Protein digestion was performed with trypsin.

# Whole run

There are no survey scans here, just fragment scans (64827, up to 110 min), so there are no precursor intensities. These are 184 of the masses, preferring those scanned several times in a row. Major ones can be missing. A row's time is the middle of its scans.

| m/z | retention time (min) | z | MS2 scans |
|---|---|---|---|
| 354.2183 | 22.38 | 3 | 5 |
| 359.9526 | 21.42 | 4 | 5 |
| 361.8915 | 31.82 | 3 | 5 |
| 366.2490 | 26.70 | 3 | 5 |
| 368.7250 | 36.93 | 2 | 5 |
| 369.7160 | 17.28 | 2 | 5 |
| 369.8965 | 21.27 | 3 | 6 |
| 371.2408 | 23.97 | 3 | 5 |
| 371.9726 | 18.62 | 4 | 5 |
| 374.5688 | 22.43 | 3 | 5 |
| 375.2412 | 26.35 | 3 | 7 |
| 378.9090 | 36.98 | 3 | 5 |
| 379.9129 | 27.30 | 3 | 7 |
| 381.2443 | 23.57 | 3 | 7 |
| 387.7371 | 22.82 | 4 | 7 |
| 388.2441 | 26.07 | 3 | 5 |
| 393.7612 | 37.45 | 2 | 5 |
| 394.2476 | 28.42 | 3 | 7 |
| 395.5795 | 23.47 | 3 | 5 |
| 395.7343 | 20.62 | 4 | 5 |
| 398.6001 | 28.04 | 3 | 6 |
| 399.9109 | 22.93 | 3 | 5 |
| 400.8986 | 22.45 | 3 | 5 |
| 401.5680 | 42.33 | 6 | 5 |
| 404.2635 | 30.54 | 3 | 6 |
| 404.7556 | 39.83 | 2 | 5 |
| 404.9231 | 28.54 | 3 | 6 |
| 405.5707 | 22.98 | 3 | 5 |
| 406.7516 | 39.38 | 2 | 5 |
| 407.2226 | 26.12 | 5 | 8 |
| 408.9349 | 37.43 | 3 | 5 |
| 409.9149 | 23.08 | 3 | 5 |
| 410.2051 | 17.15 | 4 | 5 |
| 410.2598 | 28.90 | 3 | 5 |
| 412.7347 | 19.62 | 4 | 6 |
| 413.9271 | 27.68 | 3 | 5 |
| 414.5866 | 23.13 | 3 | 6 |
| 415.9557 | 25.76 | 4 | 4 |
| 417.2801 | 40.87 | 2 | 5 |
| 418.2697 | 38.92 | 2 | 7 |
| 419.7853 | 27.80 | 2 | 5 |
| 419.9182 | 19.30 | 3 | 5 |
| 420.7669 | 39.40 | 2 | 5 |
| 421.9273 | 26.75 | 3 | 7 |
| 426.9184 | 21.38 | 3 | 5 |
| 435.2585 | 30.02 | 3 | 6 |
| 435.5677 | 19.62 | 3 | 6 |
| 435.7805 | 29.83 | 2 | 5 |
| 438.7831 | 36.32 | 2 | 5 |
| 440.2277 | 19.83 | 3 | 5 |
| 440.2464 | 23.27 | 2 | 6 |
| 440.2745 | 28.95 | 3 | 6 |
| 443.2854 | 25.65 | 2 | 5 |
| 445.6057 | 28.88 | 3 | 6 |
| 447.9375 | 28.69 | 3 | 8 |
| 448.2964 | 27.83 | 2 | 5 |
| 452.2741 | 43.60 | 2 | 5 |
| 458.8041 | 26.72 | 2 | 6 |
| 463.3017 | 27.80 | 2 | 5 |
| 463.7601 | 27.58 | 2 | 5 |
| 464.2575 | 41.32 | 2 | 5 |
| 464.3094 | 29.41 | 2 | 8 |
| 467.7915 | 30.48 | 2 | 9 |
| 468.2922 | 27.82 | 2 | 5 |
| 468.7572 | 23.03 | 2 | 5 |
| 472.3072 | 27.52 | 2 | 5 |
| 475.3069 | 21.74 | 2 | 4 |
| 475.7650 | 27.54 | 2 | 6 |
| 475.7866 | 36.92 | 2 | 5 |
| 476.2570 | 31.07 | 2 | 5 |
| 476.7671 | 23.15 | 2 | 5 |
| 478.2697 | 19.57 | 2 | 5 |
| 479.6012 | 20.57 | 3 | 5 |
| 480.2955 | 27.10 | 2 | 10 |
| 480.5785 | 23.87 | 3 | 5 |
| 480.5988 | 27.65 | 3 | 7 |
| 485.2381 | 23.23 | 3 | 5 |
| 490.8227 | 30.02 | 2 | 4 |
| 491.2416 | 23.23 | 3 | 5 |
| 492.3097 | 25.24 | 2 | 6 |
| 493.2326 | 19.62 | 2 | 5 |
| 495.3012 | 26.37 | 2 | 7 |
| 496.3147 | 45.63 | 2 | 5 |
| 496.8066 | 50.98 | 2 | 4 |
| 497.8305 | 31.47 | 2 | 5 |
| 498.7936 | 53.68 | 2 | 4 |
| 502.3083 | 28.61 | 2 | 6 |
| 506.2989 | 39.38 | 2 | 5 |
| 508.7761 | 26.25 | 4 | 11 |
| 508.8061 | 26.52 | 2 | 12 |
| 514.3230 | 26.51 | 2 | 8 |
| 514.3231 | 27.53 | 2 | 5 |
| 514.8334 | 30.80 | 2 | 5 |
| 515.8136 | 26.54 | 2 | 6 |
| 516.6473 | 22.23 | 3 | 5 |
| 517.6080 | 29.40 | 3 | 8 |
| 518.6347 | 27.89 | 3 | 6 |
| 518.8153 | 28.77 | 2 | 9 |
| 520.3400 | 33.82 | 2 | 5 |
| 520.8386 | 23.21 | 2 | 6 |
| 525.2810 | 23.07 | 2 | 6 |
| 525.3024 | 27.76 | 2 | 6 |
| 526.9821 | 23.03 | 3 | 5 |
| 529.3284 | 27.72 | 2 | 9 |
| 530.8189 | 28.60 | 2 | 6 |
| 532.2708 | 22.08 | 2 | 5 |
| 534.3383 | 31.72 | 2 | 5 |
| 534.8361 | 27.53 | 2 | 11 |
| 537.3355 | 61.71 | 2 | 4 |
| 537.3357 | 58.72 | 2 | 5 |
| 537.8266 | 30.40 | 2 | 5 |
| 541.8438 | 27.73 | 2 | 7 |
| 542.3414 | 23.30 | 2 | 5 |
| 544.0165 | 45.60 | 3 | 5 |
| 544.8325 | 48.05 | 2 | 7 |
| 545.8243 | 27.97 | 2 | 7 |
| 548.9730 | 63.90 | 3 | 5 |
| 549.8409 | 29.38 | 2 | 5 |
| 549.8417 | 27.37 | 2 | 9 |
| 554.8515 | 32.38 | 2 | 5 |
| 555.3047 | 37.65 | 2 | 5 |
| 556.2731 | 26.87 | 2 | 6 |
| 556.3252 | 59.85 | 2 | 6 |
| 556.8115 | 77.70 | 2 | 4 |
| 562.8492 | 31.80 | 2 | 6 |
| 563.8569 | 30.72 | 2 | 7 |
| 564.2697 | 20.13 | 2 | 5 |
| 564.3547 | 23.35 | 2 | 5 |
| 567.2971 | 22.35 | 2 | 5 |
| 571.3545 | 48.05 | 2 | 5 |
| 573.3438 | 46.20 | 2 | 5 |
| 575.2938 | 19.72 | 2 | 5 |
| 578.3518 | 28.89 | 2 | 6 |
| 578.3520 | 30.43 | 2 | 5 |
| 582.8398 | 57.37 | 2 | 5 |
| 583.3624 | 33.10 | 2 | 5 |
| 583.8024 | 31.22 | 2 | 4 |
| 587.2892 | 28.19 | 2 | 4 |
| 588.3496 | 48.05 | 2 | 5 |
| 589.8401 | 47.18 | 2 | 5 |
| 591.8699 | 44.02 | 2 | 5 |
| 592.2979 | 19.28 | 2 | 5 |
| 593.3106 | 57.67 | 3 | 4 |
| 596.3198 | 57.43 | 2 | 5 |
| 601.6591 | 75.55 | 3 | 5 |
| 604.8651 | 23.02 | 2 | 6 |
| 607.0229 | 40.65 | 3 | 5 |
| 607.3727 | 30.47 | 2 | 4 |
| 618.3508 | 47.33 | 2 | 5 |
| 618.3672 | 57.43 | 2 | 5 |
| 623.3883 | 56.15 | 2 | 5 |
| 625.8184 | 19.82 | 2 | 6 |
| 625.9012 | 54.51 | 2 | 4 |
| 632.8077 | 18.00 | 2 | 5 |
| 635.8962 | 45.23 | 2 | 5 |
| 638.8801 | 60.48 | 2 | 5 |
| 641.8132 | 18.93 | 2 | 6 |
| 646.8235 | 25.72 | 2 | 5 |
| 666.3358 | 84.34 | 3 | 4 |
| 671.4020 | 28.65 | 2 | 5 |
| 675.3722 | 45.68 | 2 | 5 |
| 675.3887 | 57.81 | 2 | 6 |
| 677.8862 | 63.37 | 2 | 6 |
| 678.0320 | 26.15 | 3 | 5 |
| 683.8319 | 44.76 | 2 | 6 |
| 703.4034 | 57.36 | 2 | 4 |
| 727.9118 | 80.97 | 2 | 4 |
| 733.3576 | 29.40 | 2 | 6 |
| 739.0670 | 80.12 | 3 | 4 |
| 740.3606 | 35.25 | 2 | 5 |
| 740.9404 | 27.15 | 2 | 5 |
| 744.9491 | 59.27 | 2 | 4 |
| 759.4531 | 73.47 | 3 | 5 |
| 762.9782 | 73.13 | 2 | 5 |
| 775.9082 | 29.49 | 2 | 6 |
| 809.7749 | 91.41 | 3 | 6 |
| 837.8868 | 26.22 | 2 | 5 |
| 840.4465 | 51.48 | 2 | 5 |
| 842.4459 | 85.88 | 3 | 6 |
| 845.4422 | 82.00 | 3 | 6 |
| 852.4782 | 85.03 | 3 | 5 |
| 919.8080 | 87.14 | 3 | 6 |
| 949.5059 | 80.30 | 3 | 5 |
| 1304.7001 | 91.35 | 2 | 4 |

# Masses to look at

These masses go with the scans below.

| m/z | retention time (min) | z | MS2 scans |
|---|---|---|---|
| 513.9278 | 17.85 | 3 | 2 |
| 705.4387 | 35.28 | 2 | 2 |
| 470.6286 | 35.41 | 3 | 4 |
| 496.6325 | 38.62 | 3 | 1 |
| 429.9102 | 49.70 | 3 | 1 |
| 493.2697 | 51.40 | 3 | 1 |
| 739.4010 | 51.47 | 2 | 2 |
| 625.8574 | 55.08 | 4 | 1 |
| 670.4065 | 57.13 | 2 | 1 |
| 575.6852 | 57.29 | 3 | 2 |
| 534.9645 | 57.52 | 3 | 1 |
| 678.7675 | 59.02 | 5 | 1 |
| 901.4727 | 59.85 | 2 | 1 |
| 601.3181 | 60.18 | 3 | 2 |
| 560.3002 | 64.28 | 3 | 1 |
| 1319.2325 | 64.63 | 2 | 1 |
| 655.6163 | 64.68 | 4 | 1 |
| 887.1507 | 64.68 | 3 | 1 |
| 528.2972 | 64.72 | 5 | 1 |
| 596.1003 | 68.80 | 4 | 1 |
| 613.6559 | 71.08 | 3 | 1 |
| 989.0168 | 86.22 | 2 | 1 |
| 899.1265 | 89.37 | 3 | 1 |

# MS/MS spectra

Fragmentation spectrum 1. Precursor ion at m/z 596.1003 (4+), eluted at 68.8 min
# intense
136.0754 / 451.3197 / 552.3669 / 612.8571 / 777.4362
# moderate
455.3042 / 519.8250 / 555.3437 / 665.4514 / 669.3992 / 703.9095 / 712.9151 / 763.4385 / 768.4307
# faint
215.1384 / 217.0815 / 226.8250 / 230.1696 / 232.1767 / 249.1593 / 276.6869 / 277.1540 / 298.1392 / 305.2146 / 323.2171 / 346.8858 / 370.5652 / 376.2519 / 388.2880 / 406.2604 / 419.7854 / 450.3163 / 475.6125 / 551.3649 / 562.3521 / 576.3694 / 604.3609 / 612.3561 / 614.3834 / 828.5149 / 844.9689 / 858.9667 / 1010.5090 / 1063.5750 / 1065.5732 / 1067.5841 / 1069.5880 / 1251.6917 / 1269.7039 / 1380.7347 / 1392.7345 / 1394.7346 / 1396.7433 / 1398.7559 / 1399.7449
Fragment annotation:
  451.3197 y1 +K[TMTpro]
  552.3669 y2 +T
  276.6869 y2++
  665.4514 y3 +I
  828.5149 y4 +Y
  406.2604 b1 +[TMTpro]-T
  419.7854 b2++ +K[TMTpro]
  455.3042 b3++ +A
  519.8250 b4++ +E
  555.3437 b5++ +A
  612.8571 b6++ +D
  669.3992 b7++ +I
  712.9151 b8++ +S
  777.4362 b9++ +E
  858.9667 b10++ +Y
  703.9095 b8-H2O++
  768.4307 b9-H2O++
  215.1384 int(IT)
  217.0815 int(SE)
  249.1593 int(YI-CO)
  277.1540 int(YI)
  136.0754 imm. Y
  305.2146 cleaved tag
Possible identities:
1. [TMTpro]-TK[TMTpro]AEADISEYITK[TMTpro] (99%)

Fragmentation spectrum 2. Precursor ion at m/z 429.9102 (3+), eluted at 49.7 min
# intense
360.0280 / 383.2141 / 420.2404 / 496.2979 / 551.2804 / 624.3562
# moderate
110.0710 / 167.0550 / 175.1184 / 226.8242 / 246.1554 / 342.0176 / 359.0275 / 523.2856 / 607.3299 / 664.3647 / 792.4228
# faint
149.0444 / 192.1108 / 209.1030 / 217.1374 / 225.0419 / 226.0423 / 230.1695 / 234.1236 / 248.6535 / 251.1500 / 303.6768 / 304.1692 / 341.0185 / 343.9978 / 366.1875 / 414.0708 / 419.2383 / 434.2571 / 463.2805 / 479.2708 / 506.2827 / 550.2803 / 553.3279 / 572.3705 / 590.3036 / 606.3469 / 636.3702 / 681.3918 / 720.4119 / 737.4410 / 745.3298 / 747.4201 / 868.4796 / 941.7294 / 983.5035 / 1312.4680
Fragment annotation:
  175.1184 y1 +R
  246.1554 y2 +A
  383.2141 y3 +H
  192.1108 y3++
  496.2979 y4 +I
  248.6535 y4++
  624.3562 y5 +Q
  737.4410 y6 +L
  868.4796 y7 +M
  420.2404 b1 +[TMTpro]-D
  551.2804 b2 +M
  664.3647 b3 +L
  792.4228 b4 +Q
  366.1875 y3-NH3
  479.2708 y4-NH3
  607.3299 y5-NH3
  304.1692 y5-NH3++
  720.4119 y6-NH3
  523.2856 a2
  636.3702 a3
  209.1030 int(HA)
  251.1500 int(IH)
  110.0710 imm. H
Possible identities:
1. [TMTpro]-DMLQIHAR (99%)

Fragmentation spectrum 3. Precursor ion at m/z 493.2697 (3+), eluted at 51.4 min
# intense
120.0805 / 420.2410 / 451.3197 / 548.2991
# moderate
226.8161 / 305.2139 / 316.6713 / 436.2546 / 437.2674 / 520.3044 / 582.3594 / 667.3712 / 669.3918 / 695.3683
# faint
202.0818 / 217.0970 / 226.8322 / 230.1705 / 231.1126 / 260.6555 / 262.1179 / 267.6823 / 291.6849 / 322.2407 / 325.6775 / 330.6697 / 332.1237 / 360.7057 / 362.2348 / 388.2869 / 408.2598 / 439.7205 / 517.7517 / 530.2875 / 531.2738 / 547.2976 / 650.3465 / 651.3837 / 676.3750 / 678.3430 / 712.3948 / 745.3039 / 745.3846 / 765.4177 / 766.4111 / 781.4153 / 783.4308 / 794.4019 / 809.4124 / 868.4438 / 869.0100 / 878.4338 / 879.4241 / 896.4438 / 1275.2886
Fragment annotation:
  451.3197 y1 +K[TMTpro]
  582.3594 y2 +M
  291.6849 y2++
  669.3918 y3 +S
  783.4308 y4 +N
  420.2410 b1 +[TMTpro]-D
  548.2991 b2 +Q
  695.3683 b3 +F
  809.4124 b4 +N
  896.4438 b5 +S
  651.3837 y3-H2O
  765.4177 y4-H2O
  766.4111 y4-NH3
  530.2875 b2-H2O
  531.2738 b2-NH3
  678.3430 b3-NH3
  878.4338 b5-H2O
  879.4241 b5-NH3
  520.3044 a2
  667.3712 a3
  781.4153 a4
  868.4438 a5
  202.0818 int(NS)
  262.1179 int(FN)
  120.0805 imm. F
  305.2139 cleaved tag
Possible identities:
1. [TMTpro]-DQFNSMK[TMTpro] (99%)

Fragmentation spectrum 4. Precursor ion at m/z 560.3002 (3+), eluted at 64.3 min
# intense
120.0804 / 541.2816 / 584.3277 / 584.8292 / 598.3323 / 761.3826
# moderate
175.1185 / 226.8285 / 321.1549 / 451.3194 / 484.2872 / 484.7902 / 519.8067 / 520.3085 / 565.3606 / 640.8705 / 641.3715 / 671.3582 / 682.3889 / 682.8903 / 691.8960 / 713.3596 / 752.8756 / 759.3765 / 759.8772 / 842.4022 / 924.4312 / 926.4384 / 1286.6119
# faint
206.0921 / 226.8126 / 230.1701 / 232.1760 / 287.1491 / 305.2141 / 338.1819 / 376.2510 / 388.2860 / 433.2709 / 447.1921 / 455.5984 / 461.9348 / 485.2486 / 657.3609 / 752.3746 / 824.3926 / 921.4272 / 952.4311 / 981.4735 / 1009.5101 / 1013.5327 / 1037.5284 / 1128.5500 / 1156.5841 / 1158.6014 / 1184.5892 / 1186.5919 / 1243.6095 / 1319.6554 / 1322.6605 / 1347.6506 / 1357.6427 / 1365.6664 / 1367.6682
Fragment annotation:
  175.1185 y1 +R
  338.1819 y2 +Y
  485.2486 y3 +F
  598.3323 y4 +L
  713.3596 y5 +D
  842.4022 y6 +E
  376.2510 b1 +[TMTpro]-A
  433.2709 b2 +G
  541.2816 b7++
  671.3582 b9++ +LF
  321.1549 y2-NH3
  824.3926 y6-H2O
  981.4735 y7-NH3
  1128.5500 y8-NH3
  1286.6119 y10-NH3
  120.0804 imm. F
  305.2141 cleaved tag
Possible identities:
1. [TMTpro]-AGTFREDLFYR (99%)

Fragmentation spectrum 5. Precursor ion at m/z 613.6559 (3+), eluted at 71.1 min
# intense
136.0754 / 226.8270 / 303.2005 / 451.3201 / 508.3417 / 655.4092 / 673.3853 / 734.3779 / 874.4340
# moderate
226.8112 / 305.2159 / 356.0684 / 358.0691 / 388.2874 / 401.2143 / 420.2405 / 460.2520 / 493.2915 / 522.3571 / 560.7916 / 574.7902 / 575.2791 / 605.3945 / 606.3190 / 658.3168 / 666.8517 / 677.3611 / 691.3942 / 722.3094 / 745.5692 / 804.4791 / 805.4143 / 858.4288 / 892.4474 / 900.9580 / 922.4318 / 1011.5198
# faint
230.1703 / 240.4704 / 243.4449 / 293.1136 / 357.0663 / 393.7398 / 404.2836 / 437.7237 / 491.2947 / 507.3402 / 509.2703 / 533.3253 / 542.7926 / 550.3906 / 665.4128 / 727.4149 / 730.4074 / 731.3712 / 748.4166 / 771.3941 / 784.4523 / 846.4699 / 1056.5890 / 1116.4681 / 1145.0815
Fragment annotation:
  451.3201 y1 +K[TMTpro]
  508.3417 y2 +G
  655.4092 y3 +F
  784.4523 y4 +E
  491.2947 b1 +[TMTpro]-W
  606.3190 b2 +D
  677.3611 b3 +A
  734.3779 b4 +G
  805.4143 b5 +A
  892.4474 b6 +S
  874.4340 b6-H2O
  136.0754 imm. Y
  305.2159 cleaved tag
Possible identities:
1. [TMTpro]-WDAGASYEFGK[TMTpro] (99%)

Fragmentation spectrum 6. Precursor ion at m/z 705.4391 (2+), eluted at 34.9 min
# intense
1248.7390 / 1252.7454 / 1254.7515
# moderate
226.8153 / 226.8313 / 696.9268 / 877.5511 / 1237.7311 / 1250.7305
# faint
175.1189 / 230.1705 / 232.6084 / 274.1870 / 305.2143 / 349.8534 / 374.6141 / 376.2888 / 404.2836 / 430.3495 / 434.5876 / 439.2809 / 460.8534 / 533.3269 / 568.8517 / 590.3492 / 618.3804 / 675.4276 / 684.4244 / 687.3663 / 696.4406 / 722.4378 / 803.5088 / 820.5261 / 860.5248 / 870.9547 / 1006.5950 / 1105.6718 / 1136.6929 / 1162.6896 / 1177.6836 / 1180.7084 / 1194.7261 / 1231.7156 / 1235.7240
Fragment annotation:
  175.1189 y1 +R
  274.1870 y2 +V
  820.5261 y4 +NK[TMTpro]
  877.5511 y5 +G
  439.2809 y5++
  1006.5950 y6 +E
  404.2836 b1 +[TMTpro]-V
  533.3269 b2 +E
  590.3492 b3 +G
  1136.6929 b5 +NK[TMTpro]
  568.8517 b5++
  618.3804 b6++ +V
  803.5088 y4-NH3
  860.5248 y5-NH3
  687.3663 b4-NH3
  376.2888 a1
  696.4406 p-H2O++
  696.9268 p-NH3++
  305.2143 cleaved tag
Possible identities:
1. [TMTpro]-VEGNK[TMTpro]VR (99%)

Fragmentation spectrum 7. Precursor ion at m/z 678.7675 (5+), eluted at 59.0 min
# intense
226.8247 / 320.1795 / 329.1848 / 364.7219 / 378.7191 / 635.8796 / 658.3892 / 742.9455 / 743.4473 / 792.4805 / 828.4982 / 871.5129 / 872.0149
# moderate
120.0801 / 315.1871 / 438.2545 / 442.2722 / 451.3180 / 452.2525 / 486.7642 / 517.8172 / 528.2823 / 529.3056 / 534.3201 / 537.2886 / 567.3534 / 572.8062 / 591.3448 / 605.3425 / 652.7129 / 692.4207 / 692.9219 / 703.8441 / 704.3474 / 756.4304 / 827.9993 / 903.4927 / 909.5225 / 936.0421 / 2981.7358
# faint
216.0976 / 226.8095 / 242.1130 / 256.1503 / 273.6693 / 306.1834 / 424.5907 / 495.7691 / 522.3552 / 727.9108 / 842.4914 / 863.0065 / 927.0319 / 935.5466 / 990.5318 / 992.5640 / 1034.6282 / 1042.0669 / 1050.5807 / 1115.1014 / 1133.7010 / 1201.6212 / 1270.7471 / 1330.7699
Fragment annotation:
  451.3180 y1 +K[TMTpro]
  1034.6282 y6
  517.8172 y6++
  1133.7010 y7 +V
  567.3534 y7++
  1270.7471 y8 +H
  635.8796 y8++
  692.4207 y9++ +I
  742.9455 y10++ +T
  792.4805 y11++ +V
  827.9993 y12++ +A
  871.5129 y13++ +S
  935.5466 y14++ +Q
  992.5640 y15++ +N
  442.2722 b1 +[TMTpro]-H
  529.3056 b2 +S
  329.1848 b3++ +Q
  756.4304 b4 +V
  378.7191 b4++
  903.4927 b5 +F
  452.2525 b5++
  990.5318 b6 +S
  495.7691 b6++
  703.8441 b10++
  863.0065 y13-NH3++
  927.0319 y14-NH3++
  256.1503 b2-H2O++
  320.1795 b3-H2O++
  486.7642 b6-H2O++
  537.2886 b7-H2O++
  572.8062 b8-H2O++
  216.0976 int(SQ)
  120.0801 imm. F
  692.9219 y9++ 13C
  704.3474 b10++ 13C
  743.4473 y10++ 13C
  828.4982 y12++ 13C
  872.0149 y13++ 13C
  936.0421 y14++ 13C
Possible identities:
1. [TMTpro]-HSQVFSTAEDNQSAVTIHVLQGERK[TMTpro] (99%)

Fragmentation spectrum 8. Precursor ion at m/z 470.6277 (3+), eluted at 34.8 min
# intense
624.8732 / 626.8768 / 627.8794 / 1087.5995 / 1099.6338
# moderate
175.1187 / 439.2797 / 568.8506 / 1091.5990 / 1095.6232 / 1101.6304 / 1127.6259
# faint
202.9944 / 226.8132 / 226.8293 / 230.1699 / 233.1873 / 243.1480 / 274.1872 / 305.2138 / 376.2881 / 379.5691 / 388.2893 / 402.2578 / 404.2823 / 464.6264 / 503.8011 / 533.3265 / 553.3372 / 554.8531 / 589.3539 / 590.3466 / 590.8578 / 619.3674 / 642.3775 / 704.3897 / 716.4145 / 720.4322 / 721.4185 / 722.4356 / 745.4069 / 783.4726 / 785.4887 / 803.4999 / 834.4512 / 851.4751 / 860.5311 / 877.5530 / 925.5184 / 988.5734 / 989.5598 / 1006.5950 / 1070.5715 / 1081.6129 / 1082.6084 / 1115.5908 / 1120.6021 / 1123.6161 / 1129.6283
Same neutral mass as scan 6, in a different charge state and at about the same time. The peaks in common include that scan's b2, b3, b5++, y1, y2, y5, y5++ and y6.
Fragment annotation:
  175.1187 y1 +R
  274.1872 y2 +V
  877.5530 y5 +GNK[TMTpro]
  439.2797 y5++
  1006.5950 y6 +E
  503.8011 y6++
  404.2823 b1 +[TMTpro]-V
  533.3265 b2 +E
  590.3466 b3 +G
  704.3897 b4 +N
  568.8506 b5++ +K[TMTpro]
  803.4999 y4-NH3
  402.2578 y4-NH3++
  860.5311 y5-NH3
  989.5598 y6-NH3
  376.2881 a1
  464.6264 p-H2O+++
  305.2138 cleaved tag
Possible identities:
1. [TMTpro]-VEGNK[TMTpro]VR (99%)

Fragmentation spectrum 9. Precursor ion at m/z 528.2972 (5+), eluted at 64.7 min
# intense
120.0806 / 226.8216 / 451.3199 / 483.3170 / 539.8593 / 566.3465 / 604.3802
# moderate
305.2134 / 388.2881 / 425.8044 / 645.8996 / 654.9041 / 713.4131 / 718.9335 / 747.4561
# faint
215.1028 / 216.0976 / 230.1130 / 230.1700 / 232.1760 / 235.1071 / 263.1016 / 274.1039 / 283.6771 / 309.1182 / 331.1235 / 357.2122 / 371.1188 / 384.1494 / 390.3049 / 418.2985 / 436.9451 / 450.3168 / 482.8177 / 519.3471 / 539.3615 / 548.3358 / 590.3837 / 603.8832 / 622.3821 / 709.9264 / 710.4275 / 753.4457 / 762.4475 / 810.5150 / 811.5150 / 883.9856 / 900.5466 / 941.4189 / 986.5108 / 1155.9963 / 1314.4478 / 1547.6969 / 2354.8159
Fragment annotation:
  451.3199 y1 +K[TMTpro]
  566.3465 y2 +D
  283.6771 y2++
  713.4131 y3 +F
  357.2122 y3++
  986.5108 y6 +DGT
  418.2985 b1 +[TMTpro]-L
  425.8044 b2++ +K[TMTpro]
  483.3170 b3++ +D
  539.8593 b4++ +L
  604.3802 b5++ +E
  654.9041 b6++ +T
  718.9335 b7++ +Q
  762.4475 b8++ +S
  883.9856 b10++ +QD
  548.3358 y2-H2O
  645.8996 b6-H2O++
  709.9264 b7-H2O++
  753.4457 b8-H2O++
  390.3049 a1
  216.0976 int(QS)
  230.1130 int(TQ)
  235.1071 int(FD-CO)
  263.1016 int(FD)
  274.1039 int(DGT)
  331.1235 int(SQD)
  120.0806 imm. F
  305.2134 cleaved tag
  710.4275 b7-H2O++ 13C
Possible identities:
1. [TMTpro]-LK[TMTpro]DLETQSQDGTFDK[TMTpro] (99%)

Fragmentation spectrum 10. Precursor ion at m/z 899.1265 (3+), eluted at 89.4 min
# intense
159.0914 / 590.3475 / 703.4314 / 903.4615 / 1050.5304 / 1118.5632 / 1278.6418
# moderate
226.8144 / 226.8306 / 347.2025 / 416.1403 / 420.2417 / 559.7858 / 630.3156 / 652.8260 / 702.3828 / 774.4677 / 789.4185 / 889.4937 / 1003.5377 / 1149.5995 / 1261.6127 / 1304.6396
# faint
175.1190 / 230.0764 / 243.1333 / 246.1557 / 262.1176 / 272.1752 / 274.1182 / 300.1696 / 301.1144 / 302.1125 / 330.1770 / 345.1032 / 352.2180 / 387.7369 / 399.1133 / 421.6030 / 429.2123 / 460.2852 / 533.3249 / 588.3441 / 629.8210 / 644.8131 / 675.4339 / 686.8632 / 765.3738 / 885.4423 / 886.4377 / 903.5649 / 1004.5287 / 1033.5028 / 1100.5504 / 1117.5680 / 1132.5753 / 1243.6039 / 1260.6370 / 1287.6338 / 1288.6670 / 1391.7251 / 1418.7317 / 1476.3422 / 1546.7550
Fragment annotation:
  175.1190 y1 +R
  246.1557 y2 +A
  347.2025 y3 +T
  460.2852 y4 +L
  588.3441 y6 +GA
  702.3828 y7 +N
  789.4185 y8 +S
  903.4615 y9 +N
  1050.5304 y10 +F
  1149.5995 y11 +V
  1278.6418 y12 +E
  1391.7251 y13 +I
  420.2417 b1 +[TMTpro]-D
  533.3249 b2 +L
  590.3475 b3 +G
  703.4314 b4 +I
  774.4677 b5 +A
  889.4937 b6 +D
  1003.5377 b7 +N
  1118.5632 b8 +D
  1304.6396 b9 +W
  1546.7550 b11 +IE
  330.1770 y3-NH3
  885.4423 y9-H2O
  886.4377 y9-NH3
  1033.5028 y10-NH3
  1132.5753 y11-NH3
  1260.6370 y12-H2O
  1261.6127 y12-NH3
  1100.5504 b8-H2O
  675.4339 a4
  230.0764 int(DN)
  243.1333 int(IE)
  262.1176 int(FN)
  272.1752 int(WI-CO)
  274.1182 int(DW-CO)
  300.1696 int(WI)
  301.1144 int(ADN)
  302.1125 int(DW)
  345.1032 int(DND)
  416.1403 int(ADND)
  429.2123 int(WIE)
  159.0914 imm. W
Possible identities:
1. [TMTpro]-DLGIADNDWIEVFNSNGALTAR (99%)

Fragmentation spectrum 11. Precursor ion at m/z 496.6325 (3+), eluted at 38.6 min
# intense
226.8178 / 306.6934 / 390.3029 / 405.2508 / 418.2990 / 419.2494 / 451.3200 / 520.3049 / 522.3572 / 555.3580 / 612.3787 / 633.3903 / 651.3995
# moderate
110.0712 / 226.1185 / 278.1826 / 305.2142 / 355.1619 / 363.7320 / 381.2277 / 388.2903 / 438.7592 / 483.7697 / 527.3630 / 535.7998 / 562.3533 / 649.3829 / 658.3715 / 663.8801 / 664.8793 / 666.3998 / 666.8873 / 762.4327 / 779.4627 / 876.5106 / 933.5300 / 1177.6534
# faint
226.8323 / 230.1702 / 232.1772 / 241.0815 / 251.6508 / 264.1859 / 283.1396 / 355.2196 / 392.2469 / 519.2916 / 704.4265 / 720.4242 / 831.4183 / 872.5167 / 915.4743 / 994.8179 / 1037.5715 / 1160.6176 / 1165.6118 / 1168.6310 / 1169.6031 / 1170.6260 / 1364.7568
Fragment annotation:
  451.3200 y1 +K[TMTpro]
  522.3572 y2 +A
  651.3995 y3 +E
  779.4627 y4 +Q
  876.5106 y5 +P
  438.7592 y5++
  933.5300 y6 +G
  535.7998 y7++ +H
  418.2990 b1 +[TMTpro]-I
  555.3580 b2 +H
  278.1826 b2++
  612.3787 b3 +G
  306.6934 b3++
  355.2196 b4++ +P
  419.2494 b5++ +Q
  483.7697 b6++ +E
  1037.5715 b7 +A
  519.2916 b7++
  633.3903 y3-H2O
  762.4327 y4-NH3
  381.2277 y4-H2O++
  390.3029 a1
  527.3630 a2
  226.1185 int(PQ)
  283.1396 int(GPQ)
  355.1619 int(PQE)
  110.0712 imm. H
  305.2142 cleaved tag
Possible identities:
1. [TMTpro]-IHGPQEAK[TMTpro] (99%)

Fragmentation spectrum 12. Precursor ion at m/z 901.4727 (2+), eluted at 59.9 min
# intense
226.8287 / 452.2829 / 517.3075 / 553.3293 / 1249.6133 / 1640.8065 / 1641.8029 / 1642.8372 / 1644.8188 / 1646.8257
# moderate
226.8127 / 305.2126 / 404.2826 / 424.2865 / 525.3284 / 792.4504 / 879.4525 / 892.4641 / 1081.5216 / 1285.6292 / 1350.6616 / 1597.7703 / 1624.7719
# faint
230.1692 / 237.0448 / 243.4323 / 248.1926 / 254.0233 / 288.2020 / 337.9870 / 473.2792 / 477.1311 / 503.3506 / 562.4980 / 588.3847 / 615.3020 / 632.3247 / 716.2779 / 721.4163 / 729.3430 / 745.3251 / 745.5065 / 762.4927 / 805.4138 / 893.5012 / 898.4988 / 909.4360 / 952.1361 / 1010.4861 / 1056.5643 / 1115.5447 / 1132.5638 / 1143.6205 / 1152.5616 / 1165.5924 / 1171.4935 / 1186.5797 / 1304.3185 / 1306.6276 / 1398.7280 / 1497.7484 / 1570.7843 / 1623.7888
Fragment annotation:
  288.2020 y2 +IR
  517.3075 y5 +AGT
  909.4360 y8 +YND
  1010.4861 y9 +T
  1081.5216 y10 +A
  1152.5616 y11 +A
  1249.6133 y12 +P
  1350.6616 y13 +T
  452.2829 b1 +[TMTpro]-F
  553.3293 b2 +T
  721.4163 b4 +PA
  792.4504 b5 +A
  893.5012 b6 +T
  1056.5643 b7 +Y
  1285.6292 b9 +ND
  615.3020 y6-NH3
  729.3430 y7-NH3
  424.2865 a1
  525.3284 a2
  892.4641 p-H2O++
  305.2126 cleaved tag
Possible identities:
1. [TMTpro]-FTPAATYNDAGTIR (99%)

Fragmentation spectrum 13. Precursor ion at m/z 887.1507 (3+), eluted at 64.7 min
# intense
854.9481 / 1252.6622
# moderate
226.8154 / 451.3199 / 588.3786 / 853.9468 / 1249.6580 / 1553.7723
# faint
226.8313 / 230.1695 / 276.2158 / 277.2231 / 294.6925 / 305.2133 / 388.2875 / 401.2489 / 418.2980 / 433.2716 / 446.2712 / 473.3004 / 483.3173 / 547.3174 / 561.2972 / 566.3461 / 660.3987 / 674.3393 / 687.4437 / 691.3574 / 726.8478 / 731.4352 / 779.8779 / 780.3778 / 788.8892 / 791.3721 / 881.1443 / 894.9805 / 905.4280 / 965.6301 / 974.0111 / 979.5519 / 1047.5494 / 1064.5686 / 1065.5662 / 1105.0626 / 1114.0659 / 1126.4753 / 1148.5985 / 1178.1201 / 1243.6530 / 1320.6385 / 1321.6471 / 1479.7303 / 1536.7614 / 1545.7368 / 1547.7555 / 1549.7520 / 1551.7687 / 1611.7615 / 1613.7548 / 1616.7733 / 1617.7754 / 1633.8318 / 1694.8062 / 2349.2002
Fragment annotation:
  451.3199 y1 +K[TMTpro]
  566.3461 y2 +D
  726.8478 y10++
  791.3721 y11++ +E
  1694.8062 y12 +L
  905.4280 y13++ +D
  418.2980 b1 +[TMTpro]-L
  965.6301 b3 +K[TMTpro]D
  483.3173 b3++
  894.9805 b10++
  974.0111 b12++ +GT
  1047.5494 b13++ +F
  1105.0626 b14++ +D
  881.1443 p-H2O+++
  305.2133 cleaved tag
Possible identities:
1. [TMTpro]-LK[TMTpro]DLETQSQDGTFDK[TMTpro] and a sodium ion in place of a proton (+21.982 Da), position not fixed by the fragments (40%)
2. none of these (60%)

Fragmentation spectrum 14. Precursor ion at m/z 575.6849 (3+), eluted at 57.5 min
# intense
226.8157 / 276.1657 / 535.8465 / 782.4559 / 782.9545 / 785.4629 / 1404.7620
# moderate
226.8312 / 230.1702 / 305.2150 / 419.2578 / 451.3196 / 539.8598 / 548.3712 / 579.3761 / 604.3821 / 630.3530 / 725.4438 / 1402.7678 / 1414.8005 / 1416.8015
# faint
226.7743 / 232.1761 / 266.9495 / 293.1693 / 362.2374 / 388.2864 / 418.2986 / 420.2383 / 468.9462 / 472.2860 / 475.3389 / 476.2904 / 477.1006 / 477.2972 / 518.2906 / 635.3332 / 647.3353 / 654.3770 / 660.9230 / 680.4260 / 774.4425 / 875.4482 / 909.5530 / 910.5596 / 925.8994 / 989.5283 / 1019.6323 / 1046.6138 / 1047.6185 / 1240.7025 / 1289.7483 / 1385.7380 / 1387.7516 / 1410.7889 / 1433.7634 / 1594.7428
Fragment annotation:
  276.1657 y2 +TR
  518.2906 y4 +LE
  647.3353 y5 +E
  875.4482 y7 +VE
  654.3770 y8++ +K[TMTpro]
  418.2986 b1 +[TMTpro]-I
  475.3389 b3++ +K[TMTpro]V
  539.8598 b4++ +E
  604.3821 b5++ +E
  660.9230 b6++ +L
  725.4438 b7++ +E
  1289.7483 y8-H2O
  305.2150 cleaved tag
Possible identities:
1. [TMTpro]-IK[TMTpro]VEELETR (99%)

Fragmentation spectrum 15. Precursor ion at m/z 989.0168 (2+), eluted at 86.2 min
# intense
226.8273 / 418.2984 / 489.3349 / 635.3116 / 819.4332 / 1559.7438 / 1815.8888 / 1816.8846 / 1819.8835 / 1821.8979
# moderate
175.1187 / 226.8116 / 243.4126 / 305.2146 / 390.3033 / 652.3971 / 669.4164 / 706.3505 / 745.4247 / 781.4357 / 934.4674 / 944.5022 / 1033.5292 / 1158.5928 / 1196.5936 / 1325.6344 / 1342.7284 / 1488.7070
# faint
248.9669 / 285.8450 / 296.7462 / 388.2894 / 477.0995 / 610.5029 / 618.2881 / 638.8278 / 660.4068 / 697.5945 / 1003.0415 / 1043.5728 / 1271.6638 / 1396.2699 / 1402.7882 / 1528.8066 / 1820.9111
Fragment annotation:
  175.1187 y1 +R
  635.3116 y5
  706.3505 y6 +A
  819.4332 y7 +L
  934.4674 y8 +D
  1033.5292 y9 +V
  1196.5936 y10 +Y
  1325.6344 y11 +E
  1488.7070 y12 +Y
  1559.7438 y13 +A
  418.2984 b1 +[TMTpro]-L
  489.3349 b2 +A
  652.3971 b3 +Y
  781.4357 b4 +E
  944.5022 b5 +Y
  1043.5728 b6 +V
  1158.5928 b7 +D
  1342.7284 b9 +LA
  618.2881 y5-NH3
  390.3033 a1
  305.2146 cleaved tag
Possible identities:
1. [TMTpro]-LAYEYVDLAPFTDR (99%)

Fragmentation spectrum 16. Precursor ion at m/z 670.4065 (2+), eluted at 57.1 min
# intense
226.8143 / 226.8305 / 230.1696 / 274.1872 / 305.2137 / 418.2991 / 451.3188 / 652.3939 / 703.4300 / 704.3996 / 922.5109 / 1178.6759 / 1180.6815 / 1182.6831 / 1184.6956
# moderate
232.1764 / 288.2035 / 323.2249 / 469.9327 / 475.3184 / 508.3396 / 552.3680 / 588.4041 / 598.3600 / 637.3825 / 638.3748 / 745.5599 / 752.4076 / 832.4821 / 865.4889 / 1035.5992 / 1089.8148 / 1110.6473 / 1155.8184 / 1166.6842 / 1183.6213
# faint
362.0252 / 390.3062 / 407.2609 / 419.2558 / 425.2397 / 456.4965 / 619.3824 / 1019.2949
Fragment annotation:
  451.3188 y1 +K[TMTpro]
  508.3396 y2 +G
  637.3825 y3 +E
  752.4076 y4 +D
  865.4889 y5 +L
  922.5109 y6 +G
  418.2991 b1 +[TMTpro]-L
  475.3184 b2 +G
  588.4041 b3 +L
  703.4300 b4 +D
  390.3062 a1
  305.2137 cleaved tag
Possible identities:
1. [TMTpro]-LGLDEGK[TMTpro] (99%)

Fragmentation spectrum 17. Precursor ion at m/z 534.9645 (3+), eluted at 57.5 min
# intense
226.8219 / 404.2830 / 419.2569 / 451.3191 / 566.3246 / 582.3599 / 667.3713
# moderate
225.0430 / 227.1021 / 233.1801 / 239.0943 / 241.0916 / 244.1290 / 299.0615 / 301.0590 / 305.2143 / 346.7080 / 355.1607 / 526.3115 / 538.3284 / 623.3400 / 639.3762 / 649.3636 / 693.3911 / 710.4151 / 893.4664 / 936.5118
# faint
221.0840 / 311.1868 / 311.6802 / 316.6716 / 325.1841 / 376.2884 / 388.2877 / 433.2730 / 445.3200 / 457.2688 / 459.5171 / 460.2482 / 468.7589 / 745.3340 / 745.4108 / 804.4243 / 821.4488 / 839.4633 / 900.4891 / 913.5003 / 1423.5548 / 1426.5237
Fragment annotation:
  451.3191 y1 +K[TMTpro]
  582.3599 y2 +M
  710.4151 y3 +Q
  839.4633 y4 +E
  936.5118 y5 +P
  468.7589 y5++
  419.2569 b1 +[TMTpro]-N
  566.3246 b2 +F
  667.3713 b3 +T
  893.4664 b5 +PE
  693.3911 y3-NH3
  821.4488 y4-H2O
  460.2482 y5-NH3++
  649.3636 b3-H2O
  538.3284 a2
  639.3762 a3
  227.1021 int(PE)
  355.1607 int(PEQ)
  305.2143 cleaved tag
Possible identities:
1. [TMTpro]-NFTPEQMK[TMTpro] (99%)

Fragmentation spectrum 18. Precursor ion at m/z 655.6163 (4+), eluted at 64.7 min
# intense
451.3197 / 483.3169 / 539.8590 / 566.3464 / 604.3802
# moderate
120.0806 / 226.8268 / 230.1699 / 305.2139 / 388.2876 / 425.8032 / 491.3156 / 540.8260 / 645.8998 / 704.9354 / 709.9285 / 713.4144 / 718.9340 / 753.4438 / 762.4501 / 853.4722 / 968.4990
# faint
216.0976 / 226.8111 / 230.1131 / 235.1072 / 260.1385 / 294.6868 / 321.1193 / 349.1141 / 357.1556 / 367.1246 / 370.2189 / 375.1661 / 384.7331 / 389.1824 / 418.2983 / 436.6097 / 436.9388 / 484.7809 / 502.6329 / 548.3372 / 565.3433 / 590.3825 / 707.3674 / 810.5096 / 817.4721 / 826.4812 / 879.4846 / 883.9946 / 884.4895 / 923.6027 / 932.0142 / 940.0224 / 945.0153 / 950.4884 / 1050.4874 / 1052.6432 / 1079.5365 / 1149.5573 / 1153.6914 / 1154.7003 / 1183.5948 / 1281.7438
Relative to scan 9, this peptide measures about 18.01 Da lighter. Shared peaks include that scan's b4++, b5++, b7++, b8++, b10++, y1, y2 and y3. Moved by the same mass: that scan's y6 to 968.4990.
Fragment annotation:
  451.3197 y1 +K[TMTpro]
  566.3464 y2 +D
  713.4144 y3 +F
  853.4722 y5 +GT[Dehydrated]
  968.4990 y6 +D
  1183.5948 y8 +SQ
  418.2983 b1 +[TMTpro]-L
  425.8032 b2++ +K[TMTpro]
  483.3169 b3++ +D
  539.8590 b4++ +L
  604.3802 b5++ +E
  718.9340 b7++ +TQ
  762.4501 b8++ +S
  826.4812 b9++ +Q
  883.9946 b10++ +D
  548.3372 y2-H2O
  950.4884 y6-H2O
  1079.5365 y7-NH3
  645.8998 b6-H2O++
  709.9285 b7-H2O++
  753.4438 b8-H2O++
  817.4721 b9-H2O++
  945.0153 b12-H2O++
  216.0976 int(QS)
  230.1131 int(TQ)
  120.0806 imm. F
  305.2139 cleaved tag
  884.4895 b10++ 13C
Possible identities:
1. [TMTpro]-LK[TMTpro]DLETQSQDGT[Dehydrated]FDK[TMTpro] (85%)
2. none of these (15%)

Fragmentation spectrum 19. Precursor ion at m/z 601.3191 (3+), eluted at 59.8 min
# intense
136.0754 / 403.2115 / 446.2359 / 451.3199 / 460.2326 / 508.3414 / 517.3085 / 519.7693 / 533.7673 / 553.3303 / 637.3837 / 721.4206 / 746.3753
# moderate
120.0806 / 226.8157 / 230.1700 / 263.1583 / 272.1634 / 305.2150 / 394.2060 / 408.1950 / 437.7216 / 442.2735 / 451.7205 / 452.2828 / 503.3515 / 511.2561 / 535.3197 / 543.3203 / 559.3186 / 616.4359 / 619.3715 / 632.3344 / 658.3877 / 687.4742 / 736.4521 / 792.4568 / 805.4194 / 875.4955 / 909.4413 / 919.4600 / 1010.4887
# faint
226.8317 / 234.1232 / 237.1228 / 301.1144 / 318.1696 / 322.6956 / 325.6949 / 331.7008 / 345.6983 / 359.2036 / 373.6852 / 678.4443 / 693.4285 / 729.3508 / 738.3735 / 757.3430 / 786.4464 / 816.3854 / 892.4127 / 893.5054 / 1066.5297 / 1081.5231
Same neutral mass as scan 12, at another charge and at about the same time. Recurring here: scan 12's b2, b4, b5, b6, y5, y8, y9 and y10.
Fragment annotation:
  517.3085 y5
  632.3344 y6 +D
  746.3753 y7 +N
  909.4413 y8 +Y
  1010.4887 y9 +T
  1081.5231 y10 +A
  452.2828 b1 +[TMTpro]-F
  553.3303 b2 +T
  721.4206 b4 +PA
  792.4568 b5 +A
  893.5054 b6 +T
  729.3508 y7-NH3
  892.4127 y8-NH3
  535.3197 b2-H2O
  875.4955 b6-H2O
  693.4285 a4
  301.1144 int(NDA)
  120.0806 imm. F
  136.0754 imm. Y
  305.2150 cleaved tag
Possible identities:
1. [TMTpro]-FTPAATYNDAGTIR (99%)
Probably co-isolated: [TMTpro]-HTFDNFVEGK[TMTpro], 3+, precursor 601.33. Ions: y1 451.3199, y2 508.3414, b2 543.3203, y3 637.3837, y4 736.4521, b4 805.4194, b5 919.4600, b6 1066.5297

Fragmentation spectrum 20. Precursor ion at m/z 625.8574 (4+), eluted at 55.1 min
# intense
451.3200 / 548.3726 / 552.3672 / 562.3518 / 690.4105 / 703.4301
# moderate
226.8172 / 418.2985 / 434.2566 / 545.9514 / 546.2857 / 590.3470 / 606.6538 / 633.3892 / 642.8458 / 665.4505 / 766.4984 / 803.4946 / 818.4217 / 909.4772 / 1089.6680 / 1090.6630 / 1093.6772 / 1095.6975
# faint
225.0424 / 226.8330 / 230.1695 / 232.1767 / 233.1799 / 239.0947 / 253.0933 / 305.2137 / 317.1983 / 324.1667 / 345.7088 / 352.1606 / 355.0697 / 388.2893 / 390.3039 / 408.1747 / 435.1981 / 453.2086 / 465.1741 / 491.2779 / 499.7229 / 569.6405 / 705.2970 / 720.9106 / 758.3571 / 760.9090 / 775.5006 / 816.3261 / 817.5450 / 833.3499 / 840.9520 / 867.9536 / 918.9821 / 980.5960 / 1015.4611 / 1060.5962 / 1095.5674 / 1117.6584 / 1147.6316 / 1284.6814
Fragment annotation:
  451.3200 y1 +K[TMTpro]
  552.3672 y2 +T
  665.4505 y3 +I
  766.4984 y4 +T
  980.5960 y6 +DV
  1117.6584 y7 +H
  720.9106 y10++ +SHV
  418.2985 b1 +[TMTpro]-I
  562.3518 b3 +SG
  633.3892 b4 +A
  690.4105 b5 +G
  803.4946 b6 +I
  1060.5962 b8 +QE
  1147.6316 b9 +S
  1284.6814 b10 +H
  642.8458 b10++
  760.9090 b12++ +VH
  818.4217 b13++ +D
  545.9514 b13+++
  867.9536 b14++ +V
  840.9520 y12-NH3++
  909.4772 b15-H2O++
  390.3039 a1
  775.5006 a6
  253.0933 int(HD)
  324.1667 int(SHV)
  352.1606 int(VHD)
  453.2086 int(ESHV)
  305.2137 cleaved tag
  546.2857 b13+++ 13C
Possible identities:
1. [TMTpro]-ISGAGIQESHVHDVTITK[TMTpro] (99%)

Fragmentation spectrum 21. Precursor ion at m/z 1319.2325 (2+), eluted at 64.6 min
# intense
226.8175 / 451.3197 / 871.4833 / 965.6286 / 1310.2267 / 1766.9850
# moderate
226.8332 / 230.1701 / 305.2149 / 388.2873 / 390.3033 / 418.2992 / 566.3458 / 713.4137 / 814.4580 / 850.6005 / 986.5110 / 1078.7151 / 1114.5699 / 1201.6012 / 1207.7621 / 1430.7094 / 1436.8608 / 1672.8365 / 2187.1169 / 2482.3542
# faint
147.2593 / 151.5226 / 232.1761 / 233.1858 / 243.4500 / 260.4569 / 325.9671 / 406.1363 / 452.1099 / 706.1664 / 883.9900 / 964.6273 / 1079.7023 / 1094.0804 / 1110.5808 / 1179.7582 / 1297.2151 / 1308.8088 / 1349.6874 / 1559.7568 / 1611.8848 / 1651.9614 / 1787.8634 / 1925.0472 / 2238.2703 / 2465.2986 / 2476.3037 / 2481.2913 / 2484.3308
The same neutral mass as scan 9, in a different charge state and at about the same time. The peaks in common include scan 9's b1, b10++, y1, y2, y3 and y6.
Fragment annotation:
  451.3197 y1 +K[TMTpro]
  566.3458 y2 +D
  713.4137 y3 +F
  814.4580 y4 +T
  871.4833 y5 +G
  986.5110 y6 +D
  1114.5699 y7 +Q
  1201.6012 y8 +S
  1430.7094 y10 +TQ
  1559.7568 y11 +E
  1672.8365 y12 +L
  1787.8634 y13 +D
  1110.5808 y14++ +K[TMTpro]
  418.2992 b1 +[TMTpro]-L
  850.6005 b2 +K[TMTpro]
  965.6286 b3 +D
  1078.7151 b4 +L
  1207.7621 b5 +E
  1308.8088 b6 +T
  1436.8608 b7 +Q
  1651.9614 b9 +SQ
  1766.9850 b10 +D
  883.9900 b10++
  1925.0472 b12 +GT
  1094.0804 b14++ +FD
  390.3033 a1
  1179.7582 a5
  1310.2267 p-H2O++
  305.2149 cleaved tag
Possible identities:
1. [TMTpro]-LK[TMTpro]DLETQSQDGTFDK[TMTpro] (99%)

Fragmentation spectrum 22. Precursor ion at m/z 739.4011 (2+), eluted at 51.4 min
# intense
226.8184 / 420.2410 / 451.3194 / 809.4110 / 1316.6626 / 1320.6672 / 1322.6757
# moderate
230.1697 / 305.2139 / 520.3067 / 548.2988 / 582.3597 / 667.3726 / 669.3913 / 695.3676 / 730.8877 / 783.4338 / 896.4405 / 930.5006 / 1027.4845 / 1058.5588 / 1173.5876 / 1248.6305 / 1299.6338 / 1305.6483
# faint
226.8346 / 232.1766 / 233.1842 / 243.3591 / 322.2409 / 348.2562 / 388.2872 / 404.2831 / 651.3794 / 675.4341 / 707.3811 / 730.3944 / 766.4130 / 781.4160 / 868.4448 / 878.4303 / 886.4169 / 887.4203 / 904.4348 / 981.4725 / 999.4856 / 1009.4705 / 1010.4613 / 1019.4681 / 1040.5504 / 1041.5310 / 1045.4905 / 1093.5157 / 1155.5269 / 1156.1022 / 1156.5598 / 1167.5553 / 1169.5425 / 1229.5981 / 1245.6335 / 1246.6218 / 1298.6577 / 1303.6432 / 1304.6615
Same neutral mass as scan 3, in a different charge state and at about the same time. Shared peaks include that scan's b2, b3, b4, b5, y1, y2, y3 and y4.
Fragment annotation:
  451.3194 y1 +K[TMTpro]
  582.3597 y2 +M
  669.3913 y3 +S
  783.4338 y4 +N
  930.5006 y5 +F
  1058.5588 y6 +Q
  420.2410 b1 +[TMTpro]-D
  548.2988 b2 +Q
  695.3676 b3 +F
  809.4110 b4 +N
  896.4405 b5 +S
  1027.4845 b6 +M
  651.3794 y3-H2O
  766.4130 y4-NH3
  1040.5504 y6-H2O
  1041.5310 y6-NH3
  878.4303 b5-H2O
  1009.4705 b6-H2O
  1010.4613 b6-NH3
  520.3067 a2
  667.3726 a3
  781.4160 a4
  868.4448 a5
  999.4856 a6
  730.3944 p-H2O++
  730.8877 p-NH3++
  305.2139 cleaved tag
Possible identities:
1. [TMTpro]-DQFNSMK[TMTpro] (99%)

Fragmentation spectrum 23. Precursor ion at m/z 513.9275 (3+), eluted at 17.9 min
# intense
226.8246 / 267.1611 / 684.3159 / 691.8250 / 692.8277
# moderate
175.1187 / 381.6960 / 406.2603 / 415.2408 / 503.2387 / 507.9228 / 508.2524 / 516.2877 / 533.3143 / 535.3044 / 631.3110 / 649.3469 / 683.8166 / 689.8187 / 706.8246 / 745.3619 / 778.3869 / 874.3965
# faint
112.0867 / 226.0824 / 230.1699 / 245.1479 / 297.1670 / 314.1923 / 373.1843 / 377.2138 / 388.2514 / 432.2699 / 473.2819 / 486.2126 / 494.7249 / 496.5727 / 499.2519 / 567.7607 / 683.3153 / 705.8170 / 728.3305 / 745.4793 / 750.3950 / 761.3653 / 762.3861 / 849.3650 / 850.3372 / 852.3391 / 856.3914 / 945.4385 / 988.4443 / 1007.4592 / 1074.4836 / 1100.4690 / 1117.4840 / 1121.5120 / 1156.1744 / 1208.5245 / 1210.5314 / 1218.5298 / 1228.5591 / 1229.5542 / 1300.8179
Fragment annotation:
  175.1187 y1 +R
  432.2699 y3 +TR
  533.3143 y4 +T
  267.1611 y4++
  762.3861 y6 +ND
  381.6960 y6++
  503.2387 y8++ +NE
  567.7607 y9++ +E
  406.2603 b1 +[TMTpro]-T
  535.3044 b2 +E
  649.3469 b3 +N
  778.3869 b4 +E
  1007.4592 b6 +ND
  314.1923 y2-NH3
  415.2408 y3-NH3
  516.2877 y4-NH3
  631.3110 y5-NH3
  745.3619 y6-NH3
  373.1843 y6-NH3++
  874.3965 y7-NH3
  988.4443 y8-NH3
  494.7249 y8-NH3++
  1117.4840 y9-NH3
  761.3653 b4-NH3
  750.3950 a4
  507.9228 p-H2O+++
  508.2524 p-NH3+++
  112.0867 imm. R-NH3
Possible identities:
1. [TMTpro]-TENENDTTRR (99%)

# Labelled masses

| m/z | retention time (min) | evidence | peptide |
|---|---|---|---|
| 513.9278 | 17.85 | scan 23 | [TMTpro]-TENENDTTRR |
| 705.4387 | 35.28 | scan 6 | [TMTpro]-VEGNK[TMTpro]VR |
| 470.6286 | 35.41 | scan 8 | [TMTpro]-VEGNK[TMTpro]VR |
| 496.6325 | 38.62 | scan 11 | [TMTpro]-IHGPQEAK[TMTpro] |
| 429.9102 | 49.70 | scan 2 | [TMTpro]-DMLQIHAR |
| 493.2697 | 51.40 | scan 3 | [TMTpro]-DQFNSMK[TMTpro] |
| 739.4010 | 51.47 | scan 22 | [TMTpro]-DQFNSMK[TMTpro] |
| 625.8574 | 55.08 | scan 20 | [TMTpro]-ISGAGIQESHVHDVTITK[TMTpro] |
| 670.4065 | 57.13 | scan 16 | [TMTpro]-LGLDEGK[TMTpro] |
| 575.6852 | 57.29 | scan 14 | [TMTpro]-IK[TMTpro]VEELETR |
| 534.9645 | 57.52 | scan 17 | [TMTpro]-NFTPEQMK[TMTpro] |
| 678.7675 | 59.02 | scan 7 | [TMTpro]-HSQVFSTAEDNQSAVTIHVLQGERK[TMTpro] |
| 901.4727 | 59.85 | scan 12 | [TMTpro]-FTPAATYNDAGTIR |
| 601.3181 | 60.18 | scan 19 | [TMTpro]-FTPAATYNDAGTIR |
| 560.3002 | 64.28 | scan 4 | [TMTpro]-AGTFREDLFYR |
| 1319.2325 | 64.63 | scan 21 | [TMTpro]-LK[TMTpro]DLETQSQDGTFDK[TMTpro] |
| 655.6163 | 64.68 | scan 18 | [TMTpro]-LK[TMTpro]DLETQSQDGT[Dehydrated]FDK[TMTpro] |
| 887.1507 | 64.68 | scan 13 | [TMTpro]-LK[TMTpro]DLETQSQDGTFDK[TMTpro] plus a sodium ion in place of a proton (+21.982 Da), site not determined (only a guess) |
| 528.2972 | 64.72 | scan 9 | [TMTpro]-LK[TMTpro]DLETQSQDGTFDK[TMTpro] |
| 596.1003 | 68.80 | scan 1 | [TMTpro]-TK[TMTpro]AEADISEYITK[TMTpro] |
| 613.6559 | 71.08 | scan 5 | [TMTpro]-WDAGASYEFGK[TMTpro] |
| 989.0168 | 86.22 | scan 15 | [TMTpro]-LAYEYVDLAPFTDR |
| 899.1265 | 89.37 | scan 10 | [TMTpro]-DLGIADNDWIEVFNSNGALTAR |